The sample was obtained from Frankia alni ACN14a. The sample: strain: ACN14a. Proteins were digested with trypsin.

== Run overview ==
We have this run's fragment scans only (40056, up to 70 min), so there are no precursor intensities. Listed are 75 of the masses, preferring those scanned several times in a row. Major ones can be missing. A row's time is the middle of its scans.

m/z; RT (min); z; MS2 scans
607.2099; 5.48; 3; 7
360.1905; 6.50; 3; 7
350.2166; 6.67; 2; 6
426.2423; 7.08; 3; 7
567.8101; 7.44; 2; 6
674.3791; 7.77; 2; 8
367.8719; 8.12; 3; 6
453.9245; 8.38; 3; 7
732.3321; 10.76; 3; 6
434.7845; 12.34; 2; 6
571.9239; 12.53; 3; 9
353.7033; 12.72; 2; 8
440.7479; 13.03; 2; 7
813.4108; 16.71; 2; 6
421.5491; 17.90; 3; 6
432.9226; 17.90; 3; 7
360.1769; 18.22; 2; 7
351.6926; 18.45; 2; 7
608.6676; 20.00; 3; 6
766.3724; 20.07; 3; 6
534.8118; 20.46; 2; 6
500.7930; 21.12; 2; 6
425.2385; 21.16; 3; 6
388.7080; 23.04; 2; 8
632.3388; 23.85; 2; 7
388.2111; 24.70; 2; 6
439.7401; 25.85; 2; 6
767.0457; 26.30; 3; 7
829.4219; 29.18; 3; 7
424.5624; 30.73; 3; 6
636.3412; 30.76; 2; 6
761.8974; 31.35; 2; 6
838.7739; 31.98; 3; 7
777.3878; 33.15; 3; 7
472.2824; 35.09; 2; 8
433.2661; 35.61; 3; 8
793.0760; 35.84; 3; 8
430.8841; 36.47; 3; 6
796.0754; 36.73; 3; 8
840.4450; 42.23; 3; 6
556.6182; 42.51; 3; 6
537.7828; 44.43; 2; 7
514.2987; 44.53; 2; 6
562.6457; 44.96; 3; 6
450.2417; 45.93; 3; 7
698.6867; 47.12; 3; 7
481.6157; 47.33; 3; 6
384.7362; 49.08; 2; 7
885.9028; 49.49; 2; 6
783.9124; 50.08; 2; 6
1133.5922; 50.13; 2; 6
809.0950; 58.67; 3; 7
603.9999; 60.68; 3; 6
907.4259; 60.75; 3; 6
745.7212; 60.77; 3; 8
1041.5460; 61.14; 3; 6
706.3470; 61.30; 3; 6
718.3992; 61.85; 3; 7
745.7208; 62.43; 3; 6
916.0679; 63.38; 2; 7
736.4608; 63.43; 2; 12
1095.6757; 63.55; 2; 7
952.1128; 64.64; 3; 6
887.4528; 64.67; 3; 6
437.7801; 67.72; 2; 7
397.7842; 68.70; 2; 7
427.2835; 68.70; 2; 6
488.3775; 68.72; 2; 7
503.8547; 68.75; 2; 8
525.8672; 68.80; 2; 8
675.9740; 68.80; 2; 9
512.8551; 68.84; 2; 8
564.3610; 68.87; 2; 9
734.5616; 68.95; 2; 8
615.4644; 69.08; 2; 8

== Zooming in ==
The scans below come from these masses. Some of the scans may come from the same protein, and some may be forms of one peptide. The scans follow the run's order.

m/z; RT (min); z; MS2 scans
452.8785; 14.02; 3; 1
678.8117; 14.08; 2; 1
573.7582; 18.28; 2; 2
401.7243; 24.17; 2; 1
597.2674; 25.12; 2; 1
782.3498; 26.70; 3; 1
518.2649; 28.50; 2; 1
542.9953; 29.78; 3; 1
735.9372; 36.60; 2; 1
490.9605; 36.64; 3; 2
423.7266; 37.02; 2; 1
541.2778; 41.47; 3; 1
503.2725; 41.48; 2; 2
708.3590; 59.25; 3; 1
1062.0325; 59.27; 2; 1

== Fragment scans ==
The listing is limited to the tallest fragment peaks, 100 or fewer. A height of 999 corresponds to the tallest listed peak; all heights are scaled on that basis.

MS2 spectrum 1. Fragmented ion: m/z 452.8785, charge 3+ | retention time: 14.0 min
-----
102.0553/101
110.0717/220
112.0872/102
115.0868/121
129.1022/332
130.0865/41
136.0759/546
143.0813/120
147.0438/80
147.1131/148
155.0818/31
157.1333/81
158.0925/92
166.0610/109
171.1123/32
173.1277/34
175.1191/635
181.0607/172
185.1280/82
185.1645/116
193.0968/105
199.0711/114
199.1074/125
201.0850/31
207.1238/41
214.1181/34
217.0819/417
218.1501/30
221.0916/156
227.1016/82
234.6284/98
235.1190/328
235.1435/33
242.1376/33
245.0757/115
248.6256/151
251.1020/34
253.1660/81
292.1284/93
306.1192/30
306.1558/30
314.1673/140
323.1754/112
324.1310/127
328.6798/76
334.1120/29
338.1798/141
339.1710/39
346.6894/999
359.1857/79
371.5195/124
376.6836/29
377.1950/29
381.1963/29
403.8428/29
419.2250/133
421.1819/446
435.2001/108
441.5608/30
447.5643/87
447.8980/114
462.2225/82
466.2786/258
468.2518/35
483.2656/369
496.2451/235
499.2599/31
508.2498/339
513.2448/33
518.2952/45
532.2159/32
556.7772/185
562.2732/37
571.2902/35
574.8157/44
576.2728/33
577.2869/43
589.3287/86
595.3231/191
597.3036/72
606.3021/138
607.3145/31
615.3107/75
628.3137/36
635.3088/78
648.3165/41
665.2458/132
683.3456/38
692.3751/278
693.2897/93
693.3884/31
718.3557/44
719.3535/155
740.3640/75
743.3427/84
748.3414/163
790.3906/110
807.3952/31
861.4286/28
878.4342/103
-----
Matched peaks: 102.0553 imm. E, 110.0717 imm. H, 112.0872 imm. R-NH3, 136.0759 imm. Y, 158.0925 y1-NH3, 175.1191 y1, 217.0819 a2, 245.0757 b2, 306.1558 internal PHA, 324.1310 b6-H2O++, 338.1798 y2, 339.1710 y8+++, 346.6894 y5++, 371.5195 y9+++, 421.1819 internal PHAD, 435.2001 internal EPHA, 466.2786 y3, 508.2498 y8++, 532.2159 b5-H2O, 556.7772 y9++, 595.3231 y4, 665.2458 b6, 692.3751 y5, 807.3952 y6, 878.4342 y7
Best match: DEPHADPEKYR
Match confidence: secure, 99%
Also possible: -
Source protein: Proteasome accessory factor PafA2 (FRAAL2870, Q0RLU0)
Apparently also in the isolation window: YGAEPGPGR [z=2] - 221.0916 b2, 292.1284 b3, 483.2656 y5, 683.3456 y7, 740.3640 y8

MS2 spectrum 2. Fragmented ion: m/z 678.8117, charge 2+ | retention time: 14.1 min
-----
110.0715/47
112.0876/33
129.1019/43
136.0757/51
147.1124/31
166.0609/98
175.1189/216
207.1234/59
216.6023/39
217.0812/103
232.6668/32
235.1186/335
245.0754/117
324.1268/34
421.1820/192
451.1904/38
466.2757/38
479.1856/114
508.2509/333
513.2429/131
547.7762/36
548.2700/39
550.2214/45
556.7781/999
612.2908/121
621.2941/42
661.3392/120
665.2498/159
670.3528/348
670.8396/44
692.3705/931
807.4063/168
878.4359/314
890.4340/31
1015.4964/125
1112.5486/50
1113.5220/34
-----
Same neutral mass as scan 1, at another charge and at about the same time. Shared peaks include that scan's b6, y1, y3, y5, y6, y7, y8++ and y9++.
Matched peaks: 110.0715 imm. H, 112.0876 imm. R-NH3, 136.0757 imm. Y, 175.1189 y1, 207.1234 internal PH-CO, 217.0812 a2, 235.1186 internal PH, 245.0754 b2, 324.1268 b6-H2O++, 421.1820 internal PHAD, 451.1904 a4, 466.2757 y3, 479.1856 b4, 508.2509 y8++, 547.7762 y9-H2O++, 548.2700 y9-NH3++, 550.2214 b5, 556.7781 y9++, 612.2908 y10-H2O++, 621.2941 y10++, 665.2498 b6, 692.3705 y5, 807.4063 y6, 878.4359 y7, 1015.4964 y8, 1112.5486 y9
Best match: DEPHADPEKYR
Match confidence: secure, 99%
Also possible: -
Source protein: Proteasome accessory factor PafA2 (FRAAL2870, Q0RLU0)

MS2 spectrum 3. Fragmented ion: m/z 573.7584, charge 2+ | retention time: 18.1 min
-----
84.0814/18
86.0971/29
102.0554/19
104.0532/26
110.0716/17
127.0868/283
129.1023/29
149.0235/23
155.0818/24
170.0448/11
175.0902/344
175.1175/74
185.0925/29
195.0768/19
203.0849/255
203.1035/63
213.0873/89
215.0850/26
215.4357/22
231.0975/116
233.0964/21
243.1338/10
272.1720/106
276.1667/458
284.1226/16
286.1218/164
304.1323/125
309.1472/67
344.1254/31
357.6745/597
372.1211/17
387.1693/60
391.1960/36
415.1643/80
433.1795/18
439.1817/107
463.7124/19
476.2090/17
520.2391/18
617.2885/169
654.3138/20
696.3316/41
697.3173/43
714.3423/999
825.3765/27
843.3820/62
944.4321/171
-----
Matched peaks: 102.0554 imm. E, 104.0532 imm. M, 175.0902 a2, 175.1175 y1, 203.0849 b2, 203.1035 internal TE-CO, 213.0873 internal TE-H2O, 215.0850 internal MT-H2O, 231.0975 internal TE, 233.0964 internal MT, 276.1667 y2, 286.1218 b3-H2O, 304.1323 b3, 309.1472 y5++, 357.6745 y6++, 391.1960 y3, 415.1643 b4-H2O, 433.1795 b4, 439.1817 internal PPED, 463.7124 y8-H2O++, 520.2391 y4, 617.2885 y5, 696.3316 y6-H2O, 697.3173 y6-NH3, 714.3423 y6, 825.3765 y7-H2O, 843.3820 y7, 944.4321 y8
Best match: AMTEPPEDTR
Match confidence: secure, 99%
Also possible: -
Source protein: Proteasome accessory factor PafA2 (FRAAL2870, Q0RLU0)

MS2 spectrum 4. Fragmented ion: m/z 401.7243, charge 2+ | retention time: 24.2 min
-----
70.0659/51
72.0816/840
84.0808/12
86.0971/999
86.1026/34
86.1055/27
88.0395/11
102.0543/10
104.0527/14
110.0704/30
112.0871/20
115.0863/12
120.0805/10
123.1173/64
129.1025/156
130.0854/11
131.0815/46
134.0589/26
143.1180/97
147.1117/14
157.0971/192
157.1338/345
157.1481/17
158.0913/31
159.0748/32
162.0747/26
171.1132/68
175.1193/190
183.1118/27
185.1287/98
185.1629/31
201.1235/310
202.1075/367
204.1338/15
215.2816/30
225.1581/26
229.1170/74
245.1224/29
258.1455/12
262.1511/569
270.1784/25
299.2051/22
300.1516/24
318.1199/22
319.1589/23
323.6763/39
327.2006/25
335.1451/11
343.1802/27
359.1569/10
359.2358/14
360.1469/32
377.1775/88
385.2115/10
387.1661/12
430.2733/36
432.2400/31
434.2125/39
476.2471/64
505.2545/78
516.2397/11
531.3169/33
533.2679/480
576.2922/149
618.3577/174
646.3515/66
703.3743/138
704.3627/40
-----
Matched peaks: 72.0816 imm. V, 86.0971 imm. L/I, 88.0395 imm. D, 112.0871 imm. R-NH3, 129.1025 a2, 143.1180 internal GL-CO, 157.0971 b2, 158.0913 y1-NH3, 171.1132 internal GL, 175.1193 y1, 245.1224 y2-NH3, 262.1511 y2, 270.1784 b3, 299.2051 a4, 323.6763 y6++, 327.2006 b4, 343.1802 y7-H2O++, 359.1569 internal GVDS, 360.1469 y3-NH3, 377.1775 y3, 476.2471 y4, 516.2397 y5-NH3, 533.2679 y5, 646.3515 y6, 703.3743 y7
Best match: VGLGVDSR
Match confidence: secure, 99%
Also possible: -
Source protein: Proteasome accessory factor PafA2 (FRAAL2870, Q0RLU0)

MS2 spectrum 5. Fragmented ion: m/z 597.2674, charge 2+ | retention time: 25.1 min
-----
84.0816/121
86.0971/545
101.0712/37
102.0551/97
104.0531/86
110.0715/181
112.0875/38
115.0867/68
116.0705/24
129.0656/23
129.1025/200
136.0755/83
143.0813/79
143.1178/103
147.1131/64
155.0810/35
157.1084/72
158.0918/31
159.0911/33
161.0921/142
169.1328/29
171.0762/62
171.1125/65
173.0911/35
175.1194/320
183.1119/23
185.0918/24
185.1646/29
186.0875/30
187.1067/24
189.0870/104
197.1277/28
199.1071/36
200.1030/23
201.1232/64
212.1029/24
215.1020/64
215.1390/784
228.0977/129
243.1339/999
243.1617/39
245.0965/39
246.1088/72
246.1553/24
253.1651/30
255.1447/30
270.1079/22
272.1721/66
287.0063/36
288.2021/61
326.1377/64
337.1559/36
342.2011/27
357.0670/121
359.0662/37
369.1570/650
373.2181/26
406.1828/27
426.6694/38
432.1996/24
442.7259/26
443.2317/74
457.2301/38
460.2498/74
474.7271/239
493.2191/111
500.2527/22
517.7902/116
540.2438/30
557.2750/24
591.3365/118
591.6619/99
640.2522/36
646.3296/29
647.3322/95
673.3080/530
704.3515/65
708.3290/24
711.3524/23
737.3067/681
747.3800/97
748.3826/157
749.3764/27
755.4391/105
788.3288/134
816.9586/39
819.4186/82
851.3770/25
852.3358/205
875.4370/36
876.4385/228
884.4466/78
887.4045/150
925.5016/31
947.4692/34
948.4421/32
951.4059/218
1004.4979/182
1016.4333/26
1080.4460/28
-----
Matched peaks: 86.0971 imm. L/I, 102.0551 imm. E, 104.0531 imm. M, 112.0875 imm. R-NH3, 157.1084 y1-H2O, 158.0918 y1-NH3, 175.1194 y1, 187.1067 internal VD-CO, 215.1020 internal VD, 215.1390 a2, 243.1339 b2, 245.0965 internal PM[Oxidation], 246.1553 y2, 337.1559 y6-CH4SO++, 342.2011 b3, 369.1570 y6++, 406.1828 y3, 426.6694 y7++, 457.2301 b4, 493.2191 y4, 640.2522 y5, 673.3080 y6-CH4SO, 737.3067 y6, 852.3358 y7, 887.4045 y8-CH4SO, 951.4059 y8, 1080.4460 y9
Best match: LEVDPM[Oxidation]SC[Carbamidomethyl]AR
Match confidence: secure, 99%
Also possible: -
Source protein: Proteasome accessory factor PafA2 (FRAAL2870, Q0RLU0)
Apparently also in the isolation window: TSGAGATWSTPR [z=2] - 189.0870 b2, 246.1088 b3, 272.1721 y2, 373.2181 y3, 460.2498 y4, 646.3296 y5, 747.3800 y6, 875.4370 y8

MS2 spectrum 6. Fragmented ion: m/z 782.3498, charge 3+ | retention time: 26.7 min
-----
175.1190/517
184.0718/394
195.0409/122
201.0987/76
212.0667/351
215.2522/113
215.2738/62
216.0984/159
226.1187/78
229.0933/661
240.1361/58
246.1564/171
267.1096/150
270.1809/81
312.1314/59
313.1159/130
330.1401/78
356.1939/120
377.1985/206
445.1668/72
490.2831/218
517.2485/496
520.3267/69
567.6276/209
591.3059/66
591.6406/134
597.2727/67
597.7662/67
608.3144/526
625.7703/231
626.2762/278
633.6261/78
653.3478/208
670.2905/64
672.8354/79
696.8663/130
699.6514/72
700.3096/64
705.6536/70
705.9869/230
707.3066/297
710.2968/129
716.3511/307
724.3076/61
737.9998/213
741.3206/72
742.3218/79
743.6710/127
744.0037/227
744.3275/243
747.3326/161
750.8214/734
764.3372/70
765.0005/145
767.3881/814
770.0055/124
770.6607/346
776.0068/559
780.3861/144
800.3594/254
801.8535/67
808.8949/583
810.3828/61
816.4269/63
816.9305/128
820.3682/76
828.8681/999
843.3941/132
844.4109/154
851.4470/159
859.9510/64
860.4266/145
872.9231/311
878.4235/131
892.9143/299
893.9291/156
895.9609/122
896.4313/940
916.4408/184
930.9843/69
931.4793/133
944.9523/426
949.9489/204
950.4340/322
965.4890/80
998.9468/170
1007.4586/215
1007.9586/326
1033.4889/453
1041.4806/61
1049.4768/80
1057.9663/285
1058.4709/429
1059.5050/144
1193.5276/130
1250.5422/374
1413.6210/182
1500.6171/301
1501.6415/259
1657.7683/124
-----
Matched peaks: 175.1190 y1, 201.0987 a2, 212.0667 b2-NH3, 216.0984 internal NT, 229.0933 b2, 246.1564 y2, 267.1096 internal HE, 312.1314 b3-H2O, 313.1159 b3-NH3, 330.1401 b3, 377.1985 y3, 445.1668 b4, 490.2831 y4, 517.2485 y8++, 597.2727 y9++, 625.7703 y10++, 626.2762 y10++ iso1, 653.3478 y5, 670.2905 b6-NH3, 705.6536 y18+++, 705.9869 y18+++ iso1, 707.3066 y11++, 724.3076 b13++, 742.3218 y12-NH3++, 743.6710 y19+++, 744.0037 y19+++ iso1, 744.3275 b7, 750.8214 y12++, 767.3881 y6, 776.0068 prec-NH3+++, 800.3594 y13++, 820.3682 y14-NH3++, 828.8681 y14++, 843.3941 b8, 878.4235 y7-H2O, 892.9143 y15++, 896.4313 y7, 949.9489 y16++, 998.9468 y17-NH3++, 1007.4586 y17++, 1007.9586 y17++ iso1, 1033.4889 y8, 1049.4768 y18-NH3++, 1057.9663 y18++, 1058.4709 y18++ iso1, 1193.5276 y9, 1250.5422 y10, 1413.6210 y11, 1500.6171 y12
Best match: NNTDNKGVSYGC[Carbamidomethyl]HENYLMAR at M+2
Match confidence: secure, 99%
Also possible: -
Source protein: Proteasome accessory factor PafA2 (FRAAL2870, Q0RLU0)

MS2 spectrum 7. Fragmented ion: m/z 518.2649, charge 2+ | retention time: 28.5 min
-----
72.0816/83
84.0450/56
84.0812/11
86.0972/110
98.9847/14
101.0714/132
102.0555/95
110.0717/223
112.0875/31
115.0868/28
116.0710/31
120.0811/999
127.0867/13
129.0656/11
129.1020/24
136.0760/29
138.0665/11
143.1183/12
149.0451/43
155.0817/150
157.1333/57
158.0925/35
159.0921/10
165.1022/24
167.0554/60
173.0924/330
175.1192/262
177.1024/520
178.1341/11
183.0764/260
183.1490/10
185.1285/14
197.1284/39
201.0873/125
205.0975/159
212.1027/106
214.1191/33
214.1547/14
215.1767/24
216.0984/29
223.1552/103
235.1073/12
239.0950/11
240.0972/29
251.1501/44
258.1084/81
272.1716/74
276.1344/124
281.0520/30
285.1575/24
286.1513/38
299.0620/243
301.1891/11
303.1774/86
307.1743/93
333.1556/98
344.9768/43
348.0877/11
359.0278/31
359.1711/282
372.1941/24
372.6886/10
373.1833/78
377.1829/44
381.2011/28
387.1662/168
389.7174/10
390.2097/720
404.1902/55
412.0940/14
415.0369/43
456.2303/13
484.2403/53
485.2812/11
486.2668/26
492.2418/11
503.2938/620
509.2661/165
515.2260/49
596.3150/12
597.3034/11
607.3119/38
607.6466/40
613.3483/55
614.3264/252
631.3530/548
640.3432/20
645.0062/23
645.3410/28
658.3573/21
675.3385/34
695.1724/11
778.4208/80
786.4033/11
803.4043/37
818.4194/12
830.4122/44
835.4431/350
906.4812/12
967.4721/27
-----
Matched peaks: 84.0450 imm. E-H2O, 86.0972 imm. L/I, 101.0714 imm. Q, 102.0555 a1, 112.0875 imm. R-NH3, 120.0811 imm. F, 129.0656 internal AG, 158.0925 y1-NH3, 173.0924 a2, 175.1192 y1, 177.1024 internal GF-CO, 183.0764 b2-H2O, 201.0873 b2, 205.0975 internal GF, 216.0984 internal SQ, 240.0972 b3-H2O, 258.1084 b3, 276.1344 internal FQ, 286.1513 y2-NH3, 303.1774 y2, 307.1743 y5-H2O++, 333.1556 internal GFQ, 373.1833 y3-NH3, 381.2011 y6-NH3++, 387.1662 b4-H2O, 389.7174 y6++, 390.2097 y3, 404.1902 internal AGFQ, 485.2812 y4-H2O, 486.2668 y4-NH3, 503.2938 y4, 515.2260 b5-H2O, 613.3483 y5-H2O, 614.3264 y5-NH3, 631.3530 y5, 778.4208 y6, 818.4194 y7-NH3, 835.4431 y7, 906.4812 y8
Best match: EAGFQISQR
Match confidence: secure, 99%
Also possible: -
Source protein: Proteasome accessory factor PafA2 (FRAAL2870, Q0RLU0)

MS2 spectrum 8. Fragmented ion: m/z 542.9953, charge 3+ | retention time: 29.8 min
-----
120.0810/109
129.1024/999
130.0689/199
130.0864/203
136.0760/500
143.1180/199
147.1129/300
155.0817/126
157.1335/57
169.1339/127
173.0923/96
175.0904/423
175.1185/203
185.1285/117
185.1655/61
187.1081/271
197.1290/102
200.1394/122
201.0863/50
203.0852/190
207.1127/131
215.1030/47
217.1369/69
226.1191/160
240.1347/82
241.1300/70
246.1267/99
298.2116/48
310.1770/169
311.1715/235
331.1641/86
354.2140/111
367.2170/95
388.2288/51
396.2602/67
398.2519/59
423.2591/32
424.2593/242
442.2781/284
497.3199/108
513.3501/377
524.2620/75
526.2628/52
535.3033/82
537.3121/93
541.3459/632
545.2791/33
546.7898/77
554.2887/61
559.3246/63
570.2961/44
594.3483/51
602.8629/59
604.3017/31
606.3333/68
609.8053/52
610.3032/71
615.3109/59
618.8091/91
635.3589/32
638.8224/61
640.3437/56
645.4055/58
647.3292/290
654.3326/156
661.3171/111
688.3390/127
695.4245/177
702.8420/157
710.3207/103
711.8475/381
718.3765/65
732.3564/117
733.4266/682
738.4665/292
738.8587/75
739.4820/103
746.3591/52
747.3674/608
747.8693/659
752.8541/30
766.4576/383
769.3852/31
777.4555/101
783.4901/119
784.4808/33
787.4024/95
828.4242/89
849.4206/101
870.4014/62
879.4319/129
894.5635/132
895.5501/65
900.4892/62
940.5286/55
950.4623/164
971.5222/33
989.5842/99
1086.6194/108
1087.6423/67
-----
Matched peaks: 129.1024 y1-H2O, 130.0864 y1-NH3, 136.0760 imm. Y, 147.1129 y1, 226.1191 internal PGA, 310.1770 y2, 311.1715 internal PVN, 354.2140 internal PGAK, 367.2170 y6++, 396.2602 internal AKPV, 423.2591 y3, 424.2593 internal PVNL, 442.2781 b4, 513.3501 a5, 535.3033 y10-NH3++, 541.3459 b5, 594.3483 b12-NH3++, 602.8629 b12++, 635.3589 y12-NH3++, 695.4245 b7, 733.4266 y6, 738.4665 a8, 766.4576 b8, 894.5635 b9, 989.5842 y9, 1086.6194 y10
Best match: RALTVPGAKPVNLYK
Match confidence: secure, 99%
Also possible: -
Source protein: Proteasome accessory factor PafA2 (FRAAL2870, Q0RLU0)

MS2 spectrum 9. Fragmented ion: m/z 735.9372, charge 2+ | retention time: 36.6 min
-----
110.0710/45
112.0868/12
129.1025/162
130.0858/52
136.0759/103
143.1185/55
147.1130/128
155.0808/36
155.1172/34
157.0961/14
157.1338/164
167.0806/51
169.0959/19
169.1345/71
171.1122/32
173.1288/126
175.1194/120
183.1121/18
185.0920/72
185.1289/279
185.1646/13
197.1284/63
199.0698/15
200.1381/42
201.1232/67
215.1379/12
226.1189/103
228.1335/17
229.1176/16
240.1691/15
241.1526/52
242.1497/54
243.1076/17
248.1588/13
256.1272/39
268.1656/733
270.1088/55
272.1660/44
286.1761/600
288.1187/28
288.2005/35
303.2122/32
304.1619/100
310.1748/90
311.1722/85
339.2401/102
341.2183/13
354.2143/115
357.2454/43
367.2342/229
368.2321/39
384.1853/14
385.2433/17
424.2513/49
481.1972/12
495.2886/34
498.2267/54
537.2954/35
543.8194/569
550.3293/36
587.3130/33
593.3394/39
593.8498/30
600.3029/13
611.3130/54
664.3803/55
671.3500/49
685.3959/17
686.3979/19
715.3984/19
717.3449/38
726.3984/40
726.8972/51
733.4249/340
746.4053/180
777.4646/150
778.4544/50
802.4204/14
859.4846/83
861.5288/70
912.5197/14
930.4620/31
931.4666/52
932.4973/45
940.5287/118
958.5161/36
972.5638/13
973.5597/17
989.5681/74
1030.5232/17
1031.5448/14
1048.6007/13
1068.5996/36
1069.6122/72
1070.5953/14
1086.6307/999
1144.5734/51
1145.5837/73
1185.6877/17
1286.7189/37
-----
Compared with scan 8, the neutral mass is about 156.10 Da lighter. The peaks in common include that scan's y1, y2, y6, y9 and y10. Moved by the same mass: that scan's b4 to 286.1761 (b3 here), b5 to 385.2433 (b4 here).
Matched peaks: 129.1025 y1-H2O, 130.0858 y1-NH3, 136.0759 imm. Y, 147.1130 y1, 155.0808 internal PG, 157.1338 a2, 169.1345 internal VP-CO, 173.1288 internal TV-CO, 183.1121 internal TV-H2O, 185.1289 b2, 197.1284 internal VP, 200.1381 internal AK, 201.1232 internal TV, 215.1379 internal LT, 226.1189 internal PGA, 228.1335 internal NL, 268.1656 b3-H2O, 286.1761 b3, 310.1748 y2, 311.1722 internal PVN, 354.2143 internal PGAK, 367.2342 b4-H2O, 385.2433 b4, 424.2513 internal PVNL, 495.2886 y9++, 537.2954 y4, 543.8194 y10++, 733.4249 y6, 861.5288 y7, 972.5638 y9-NH3, 989.5681 y9, 1048.6007 b11, 1069.6122 y10-NH3, 1086.6307 y10, 1185.6877 y11
Best match: ALTVPGAKPVNLYK
Match confidence: secure, 99%
Also possible: -
Source protein: Proteasome accessory factor PafA2 (FRAAL2870, Q0RLU0)

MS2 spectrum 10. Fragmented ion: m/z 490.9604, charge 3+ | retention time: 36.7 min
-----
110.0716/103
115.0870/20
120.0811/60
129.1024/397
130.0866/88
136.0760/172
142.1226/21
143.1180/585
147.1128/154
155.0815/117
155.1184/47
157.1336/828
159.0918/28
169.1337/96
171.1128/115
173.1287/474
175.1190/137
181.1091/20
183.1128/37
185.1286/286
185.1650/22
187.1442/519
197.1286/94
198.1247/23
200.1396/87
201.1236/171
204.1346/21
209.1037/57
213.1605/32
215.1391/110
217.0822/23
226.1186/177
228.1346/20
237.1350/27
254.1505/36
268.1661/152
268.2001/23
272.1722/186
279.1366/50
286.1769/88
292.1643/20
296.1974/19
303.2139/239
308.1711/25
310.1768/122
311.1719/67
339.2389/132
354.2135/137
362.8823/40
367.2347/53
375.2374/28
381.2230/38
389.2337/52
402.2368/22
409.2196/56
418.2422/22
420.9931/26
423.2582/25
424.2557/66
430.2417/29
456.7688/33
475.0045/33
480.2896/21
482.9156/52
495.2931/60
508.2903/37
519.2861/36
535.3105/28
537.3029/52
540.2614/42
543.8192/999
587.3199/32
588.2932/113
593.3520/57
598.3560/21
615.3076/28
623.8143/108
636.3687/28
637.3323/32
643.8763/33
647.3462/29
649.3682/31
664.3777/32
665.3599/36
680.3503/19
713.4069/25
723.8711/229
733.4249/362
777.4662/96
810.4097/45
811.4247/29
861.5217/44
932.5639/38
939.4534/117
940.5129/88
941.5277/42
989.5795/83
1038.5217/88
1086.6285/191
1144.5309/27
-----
Same neutral mass as scan 9, at another charge and at about the same time. Recurring here: scan 9's y2, y4, y6, y7, y9, y9++, y10 and y10++.
Matched peaks: 129.1024 y1-H2O, 130.0866 y1-NH3, 136.0760 imm. Y, 147.1128 y1, 157.1336 a2, 185.1286 b2, 226.1186 internal PGA, 254.1505 internal VPG, 268.1661 b3-H2O, 286.1769 b3, 292.1643 y2-H2O, 310.1768 y2, 311.1719 internal PVN, 354.2135 internal PGAK, 367.2347 b4-H2O, 423.2582 y3, 424.2557 internal PVNL, 495.2931 y9++, 535.3105 y10-NH3++, 537.3029 y4, 543.8192 y10++, 587.3199 internal PVNLY, 593.3520 y11++, 636.3687 y5, 643.8763 y12++, 733.4249 y6, 861.5217 y7, 932.5639 y8, 989.5795 y9, 1086.6285 y10
Best match: ALTVPGAKPVNLYK
Match confidence: secure, 99%
Also possible: -
Source protein: Proteasome accessory factor PafA2 (FRAAL2870, Q0RLU0)

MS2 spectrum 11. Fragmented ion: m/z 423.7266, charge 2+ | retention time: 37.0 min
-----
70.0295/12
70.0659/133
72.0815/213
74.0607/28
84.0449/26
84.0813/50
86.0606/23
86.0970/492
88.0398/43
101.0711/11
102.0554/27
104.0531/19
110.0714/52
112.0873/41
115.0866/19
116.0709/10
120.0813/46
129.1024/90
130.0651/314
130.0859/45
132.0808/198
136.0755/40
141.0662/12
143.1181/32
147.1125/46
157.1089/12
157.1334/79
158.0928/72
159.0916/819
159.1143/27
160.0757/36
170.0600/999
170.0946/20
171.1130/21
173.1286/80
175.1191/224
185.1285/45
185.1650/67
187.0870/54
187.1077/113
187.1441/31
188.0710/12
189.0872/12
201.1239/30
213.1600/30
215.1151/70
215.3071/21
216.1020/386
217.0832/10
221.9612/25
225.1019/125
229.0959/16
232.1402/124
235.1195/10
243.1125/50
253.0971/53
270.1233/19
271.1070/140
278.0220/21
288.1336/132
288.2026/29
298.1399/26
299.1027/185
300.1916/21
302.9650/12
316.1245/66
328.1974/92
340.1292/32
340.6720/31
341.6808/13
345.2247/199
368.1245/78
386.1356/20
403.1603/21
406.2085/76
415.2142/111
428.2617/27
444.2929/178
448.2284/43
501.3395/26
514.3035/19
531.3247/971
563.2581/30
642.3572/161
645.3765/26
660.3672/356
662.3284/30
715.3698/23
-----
Matched peaks: 72.0815 imm. V, 84.0449 imm. E-H2O, 86.0970 imm. L/I, 102.0554 imm. E, 112.0873 imm. R-NH3, 143.1181 internal LG-CO, 157.1089 y1-H2O, 158.0928 y1-NH3, 159.0916 imm. W, 159.1143 internal SV-CO, 171.1130 internal LG, 175.1191 y1, 185.1650 internal VL-CO, 187.1077 internal SV, 189.0872 internal ES-CO, 213.1600 internal VL, 215.1151 y2-NH3, 217.0832 internal ES, 232.1402 y2, 288.1336 a2, 300.1916 internal SVL, 328.1974 y3-NH3, 345.2247 y3, 403.1603 b3, 415.2142 prec-NH3++, 444.2929 y4, 514.3035 y5-NH3, 531.3247 y5, 642.3572 y6-H2O, 660.3672 y6
Best match: WESVLGR
Match confidence: secure, 99%
Also possible: -
Source protein: Proteasome accessory factor PafA2 (FRAAL2870, Q0RLU0)

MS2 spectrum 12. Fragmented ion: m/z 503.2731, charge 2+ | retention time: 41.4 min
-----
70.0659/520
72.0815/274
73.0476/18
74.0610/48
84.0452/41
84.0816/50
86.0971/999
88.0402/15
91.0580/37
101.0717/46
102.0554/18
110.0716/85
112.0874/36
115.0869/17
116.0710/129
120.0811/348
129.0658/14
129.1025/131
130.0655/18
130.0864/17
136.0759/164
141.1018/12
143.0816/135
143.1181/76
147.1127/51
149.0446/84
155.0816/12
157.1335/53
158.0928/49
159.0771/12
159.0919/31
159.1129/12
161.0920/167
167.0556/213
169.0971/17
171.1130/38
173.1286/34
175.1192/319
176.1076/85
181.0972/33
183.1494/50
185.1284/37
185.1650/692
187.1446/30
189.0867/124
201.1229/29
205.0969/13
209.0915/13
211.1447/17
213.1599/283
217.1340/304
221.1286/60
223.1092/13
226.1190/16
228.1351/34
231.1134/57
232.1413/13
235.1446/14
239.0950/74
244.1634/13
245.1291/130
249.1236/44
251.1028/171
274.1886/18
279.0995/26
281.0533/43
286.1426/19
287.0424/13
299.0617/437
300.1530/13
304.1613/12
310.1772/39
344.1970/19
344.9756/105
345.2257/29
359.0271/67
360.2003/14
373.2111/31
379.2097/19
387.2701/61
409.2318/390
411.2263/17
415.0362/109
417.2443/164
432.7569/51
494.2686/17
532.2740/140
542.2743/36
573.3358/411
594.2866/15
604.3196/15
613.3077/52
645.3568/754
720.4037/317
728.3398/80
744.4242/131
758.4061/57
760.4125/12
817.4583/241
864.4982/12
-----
Matched peaks: 70.0659 imm. P, 72.0815 imm. V, 74.0610 imm. T, 84.0452 imm. E-H2O, 86.0971 imm. L/I, 102.0554 imm. E, 112.0874 imm. R-NH3, 120.0811 imm. F, 158.0928 y1-NH3, 161.0920 a2, 175.1192 y1, 185.1650 internal IV-CO, 189.0867 b2, 205.0969 internal FG, 213.1599 internal IV, 217.1340 internal PF-CO, 245.1291 internal PF, 274.1886 y2, 286.1426 b3, 300.1530 internal GEI, 387.2701 y3, 409.2318 y7++, 494.2686 prec-H2O++, 573.3358 y5, 720.4037 y6, 817.4583 y7
Best match: STPFGEIVR
Match confidence: secure, 99%
Also possible: -
Source protein: Proteasome accessory factor PafA2 (FRAAL2870, Q0RLU0)

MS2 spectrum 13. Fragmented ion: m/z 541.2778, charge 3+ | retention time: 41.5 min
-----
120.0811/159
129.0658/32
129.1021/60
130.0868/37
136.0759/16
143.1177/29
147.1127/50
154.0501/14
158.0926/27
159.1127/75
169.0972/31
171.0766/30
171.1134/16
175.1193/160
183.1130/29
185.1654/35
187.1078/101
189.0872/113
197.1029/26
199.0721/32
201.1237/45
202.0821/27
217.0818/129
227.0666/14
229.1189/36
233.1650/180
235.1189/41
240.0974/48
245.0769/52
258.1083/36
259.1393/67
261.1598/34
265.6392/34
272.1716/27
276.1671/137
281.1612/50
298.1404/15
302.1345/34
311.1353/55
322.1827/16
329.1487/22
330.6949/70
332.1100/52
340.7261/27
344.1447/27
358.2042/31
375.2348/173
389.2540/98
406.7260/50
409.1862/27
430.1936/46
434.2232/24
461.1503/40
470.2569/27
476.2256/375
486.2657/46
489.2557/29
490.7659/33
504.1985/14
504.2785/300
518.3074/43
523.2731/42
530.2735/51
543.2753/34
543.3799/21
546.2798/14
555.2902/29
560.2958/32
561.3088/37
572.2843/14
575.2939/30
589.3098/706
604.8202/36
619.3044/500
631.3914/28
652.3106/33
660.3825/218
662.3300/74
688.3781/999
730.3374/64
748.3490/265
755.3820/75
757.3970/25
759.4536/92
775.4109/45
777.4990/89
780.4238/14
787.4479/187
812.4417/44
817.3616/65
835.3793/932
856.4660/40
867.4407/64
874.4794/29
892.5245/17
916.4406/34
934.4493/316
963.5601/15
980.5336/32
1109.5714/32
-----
Matched peaks: 120.0811 imm. F, 158.0926 y1-NH3, 159.1127 internal VS-CO, 169.0972 internal VS-H2O, 175.1193 y1, 183.1130 internal VT-H2O, 187.1078 internal VS, 189.0872 internal SE-CO, 197.1029 b2-NH3, 199.0721 internal SE-H2O, 201.1237 internal VT, 217.0818 internal SE, 227.0666 internal ED-H2O, 229.1189 internal DL, 245.0769 internal ED, 259.1393 y2-NH3, 276.1671 y2, 332.1100 internal SED, 344.1447 internal DEV, 375.2348 y3, 409.1862 y7-H2O++, 461.1503 internal SEDE, 476.2256 b4, 486.2657 y4-H2O, 504.2785 y4, 572.2843 b5-NH3, 589.3098 b5, 619.3044 y5, 660.3825 a6, 688.3781 b6, 730.3374 y6-H2O, 748.3490 y6, 759.4536 a7, 787.4479 b7, 835.3793 y7, 856.4660 b8-H2O, 874.4794 b8, 916.4406 y8-H2O, 934.4493 y8
Best match: GRFDLVVSEDEVTR
Match confidence: secure, 99%
Also possible: -
Source protein: Proteasome accessory factor PafA2 (FRAAL2870, Q0RLU0)

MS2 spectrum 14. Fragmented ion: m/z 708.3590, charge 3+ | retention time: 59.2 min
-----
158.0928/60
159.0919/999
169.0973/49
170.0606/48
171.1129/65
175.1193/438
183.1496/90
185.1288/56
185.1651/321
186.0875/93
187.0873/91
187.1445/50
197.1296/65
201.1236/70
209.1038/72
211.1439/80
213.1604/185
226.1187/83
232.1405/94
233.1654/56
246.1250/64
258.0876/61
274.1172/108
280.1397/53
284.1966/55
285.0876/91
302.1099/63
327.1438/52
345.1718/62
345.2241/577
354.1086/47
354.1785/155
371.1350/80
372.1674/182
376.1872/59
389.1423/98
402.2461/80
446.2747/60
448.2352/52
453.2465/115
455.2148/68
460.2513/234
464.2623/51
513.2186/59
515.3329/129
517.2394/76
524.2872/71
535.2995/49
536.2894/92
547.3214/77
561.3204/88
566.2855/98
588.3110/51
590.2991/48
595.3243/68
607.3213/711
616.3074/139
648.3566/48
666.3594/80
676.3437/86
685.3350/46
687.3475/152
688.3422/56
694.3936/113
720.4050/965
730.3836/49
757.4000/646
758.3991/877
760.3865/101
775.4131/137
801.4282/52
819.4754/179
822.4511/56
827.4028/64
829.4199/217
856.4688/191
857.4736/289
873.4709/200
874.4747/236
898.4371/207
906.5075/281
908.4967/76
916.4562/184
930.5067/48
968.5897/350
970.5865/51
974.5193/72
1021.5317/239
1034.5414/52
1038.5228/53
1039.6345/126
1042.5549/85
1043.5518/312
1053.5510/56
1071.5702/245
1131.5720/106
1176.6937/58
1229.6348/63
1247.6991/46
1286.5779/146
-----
Matched peaks: 158.0928 y1-NH3, 159.0919 imm. W, 175.1193 y1, 232.1405 y2, 345.2241 y3, 354.1785 internal PQQ, 376.1872 internal IFD, 453.2465 internal PQQV, 460.2513 y4, 517.2394 b4, 524.2872 internal PQQVA, 588.3110 a5, 590.2991 y5-NH3, 595.3243 internal PQQVAA, 607.3213 y5, 616.3074 b5, 687.3475 b6, 720.4050 y6, 801.4282 a8, 819.4754 y7, 829.4199 b8, 898.4371 b9-H2O, 906.5075 y8, 916.4562 b9, 1021.5317 y9, 1286.5779 b12-H2O
Best match: YPQQVAAASWDSVIFDIGR
Match confidence: secure, 99%
Also possible: -
Source protein: Proteasome accessory factor PafA2 (FRAAL2870, Q0RLU0)
Apparently also in the isolation window: VIMQDFTGVPC[Carbamidomethyl]VVDLAAMR [z=3] - 213.1604 b2, 448.2352 y4, 561.3204 y5, 676.3437 y6, 775.4131 y7, 1131.5720 y10

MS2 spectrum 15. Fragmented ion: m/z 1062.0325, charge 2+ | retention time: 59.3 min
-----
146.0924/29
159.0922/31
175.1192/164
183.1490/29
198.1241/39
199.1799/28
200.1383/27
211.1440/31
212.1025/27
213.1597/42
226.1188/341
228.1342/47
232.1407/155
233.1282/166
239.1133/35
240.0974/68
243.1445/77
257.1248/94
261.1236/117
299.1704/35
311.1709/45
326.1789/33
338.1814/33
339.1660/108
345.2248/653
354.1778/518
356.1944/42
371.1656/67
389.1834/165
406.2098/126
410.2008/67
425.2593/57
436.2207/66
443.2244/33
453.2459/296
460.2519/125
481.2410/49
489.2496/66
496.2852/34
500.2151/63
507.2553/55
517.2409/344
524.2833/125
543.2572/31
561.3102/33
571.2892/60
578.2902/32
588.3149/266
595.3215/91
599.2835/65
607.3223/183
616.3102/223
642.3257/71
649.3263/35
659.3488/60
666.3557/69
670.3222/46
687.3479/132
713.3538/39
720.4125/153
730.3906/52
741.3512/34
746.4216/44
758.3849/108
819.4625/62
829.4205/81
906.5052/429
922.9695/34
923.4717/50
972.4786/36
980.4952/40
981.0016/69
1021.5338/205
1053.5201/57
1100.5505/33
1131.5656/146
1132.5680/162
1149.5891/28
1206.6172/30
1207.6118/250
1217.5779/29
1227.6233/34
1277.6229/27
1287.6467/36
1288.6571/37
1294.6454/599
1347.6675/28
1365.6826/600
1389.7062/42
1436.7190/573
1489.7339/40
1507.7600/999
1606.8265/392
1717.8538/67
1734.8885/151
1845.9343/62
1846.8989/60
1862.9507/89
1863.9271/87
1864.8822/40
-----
Same neutral mass as scan 14, at another charge and at about the same time. The peaks in common include that scan's y1, y2, y3, y4, y5, y6, y8 and y9.
Matched peaks: 159.0922 imm. W, 175.1192 y1, 198.1241 internal PQ-CO, 200.1383 internal QV-CO, 213.1597 internal VI, 226.1188 internal PQ, 228.1342 internal QV, 232.1407 y2, 233.1282 a2, 257.1248 internal QQ, 261.1236 b2, 299.1704 internal QVA, 345.2248 y3, 354.1778 internal PQQ, 356.1944 internal QQV, 389.1834 b3, 443.2244 y4-NH3, 453.2459 internal PQQV, 460.2519 y4, 489.2496 a4, 500.2151 b4-NH3, 517.2409 b4, 524.2833 internal PQQVA, 588.3149 a5, 595.3215 internal PQQVAA, 599.2835 b5-NH3, 607.3223 y5, 616.3102 b5, 659.3488 a6, 670.3222 b6-NH3, 687.3479 b6, 720.4125 y6, 730.3906 a7, 741.3512 b7-NH3, 758.3849 b7, 829.4205 b8, 906.5052 y8, 922.9695 y17-H2O++, 923.4717 y17-H2O++ iso1, 980.4952 y18++, 981.0016 y18++ iso1, 1021.5338 y9, 1053.5201 prec-NH3++, 1207.6118 y10, 1277.6229 y11-NH3, 1294.6454 y11, 1347.6675 y12-H2O, 1365.6826 y12, 1436.7190 y13, 1489.7339 y14-H2O, 1507.7600 y14, 1606.8265 y15, 1717.8538 y16-NH3, 1734.8885 y16, 1862.9507 y17
Best match: YPQQVAAASWDSVIFDIGR
Match confidence: secure, 99%
Also possible: -
Source protein: Proteasome accessory factor PafA2 (FRAAL2870, Q0RLU0)

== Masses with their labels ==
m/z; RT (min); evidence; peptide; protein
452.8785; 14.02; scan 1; DEPHADPEKYR; Proteasome accessory factor PafA2 (Q0RLU0)
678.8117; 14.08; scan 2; DEPHADPEKYR; Proteasome accessory factor PafA2 (Q0RLU0)
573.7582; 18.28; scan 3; AMTEPPEDTR; Proteasome accessory factor PafA2 (Q0RLU0)
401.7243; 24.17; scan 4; VGLGVDSR; Proteasome accessory factor PafA2 (Q0RLU0)
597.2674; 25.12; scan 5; LEVDPM[Oxidation]SC[Carbamidomethyl]AR; Proteasome accessory factor PafA2 (Q0RLU0)
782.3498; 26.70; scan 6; NNTDNKGVSYGC[Carbamidomethyl]HENYLMAR at M+2; Proteasome accessory factor PafA2 (Q0RLU0)
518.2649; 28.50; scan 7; EAGFQISQR; Proteasome accessory factor PafA2 (Q0RLU0)
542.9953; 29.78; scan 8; RALTVPGAKPVNLYK; Proteasome accessory factor PafA2 (Q0RLU0)
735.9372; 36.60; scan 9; ALTVPGAKPVNLYK; Proteasome accessory factor PafA2 (Q0RLU0)
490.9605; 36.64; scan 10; ALTVPGAKPVNLYK; Proteasome accessory factor PafA2 (Q0RLU0)
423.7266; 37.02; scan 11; WESVLGR; Proteasome accessory factor PafA2 (Q0RLU0)
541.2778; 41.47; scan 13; GRFDLVVSEDEVTR; Proteasome accessory factor PafA2 (Q0RLU0)
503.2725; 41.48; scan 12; STPFGEIVR; Proteasome accessory factor PafA2 (Q0RLU0)
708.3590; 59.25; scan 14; YPQQVAAASWDSVIFDIGR; Proteasome accessory factor PafA2 (Q0RLU0)
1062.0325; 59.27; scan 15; YPQQVAAASWDSVIFDIGR; Proteasome accessory factor PafA2 (Q0RLU0)

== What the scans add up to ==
- Scans 1, 2, 3, 4, 5, 6, 7, 8, 9, 10, 11, 12, 13, 14 and 15: 12 peptides of Proteasome accessory factor PafA2 (FRAAL2870, Q0RLU0). These scans cover residues 118-161, 179-195, 218-228, 333-349, 400-423 and 434-452 of its 491 residues.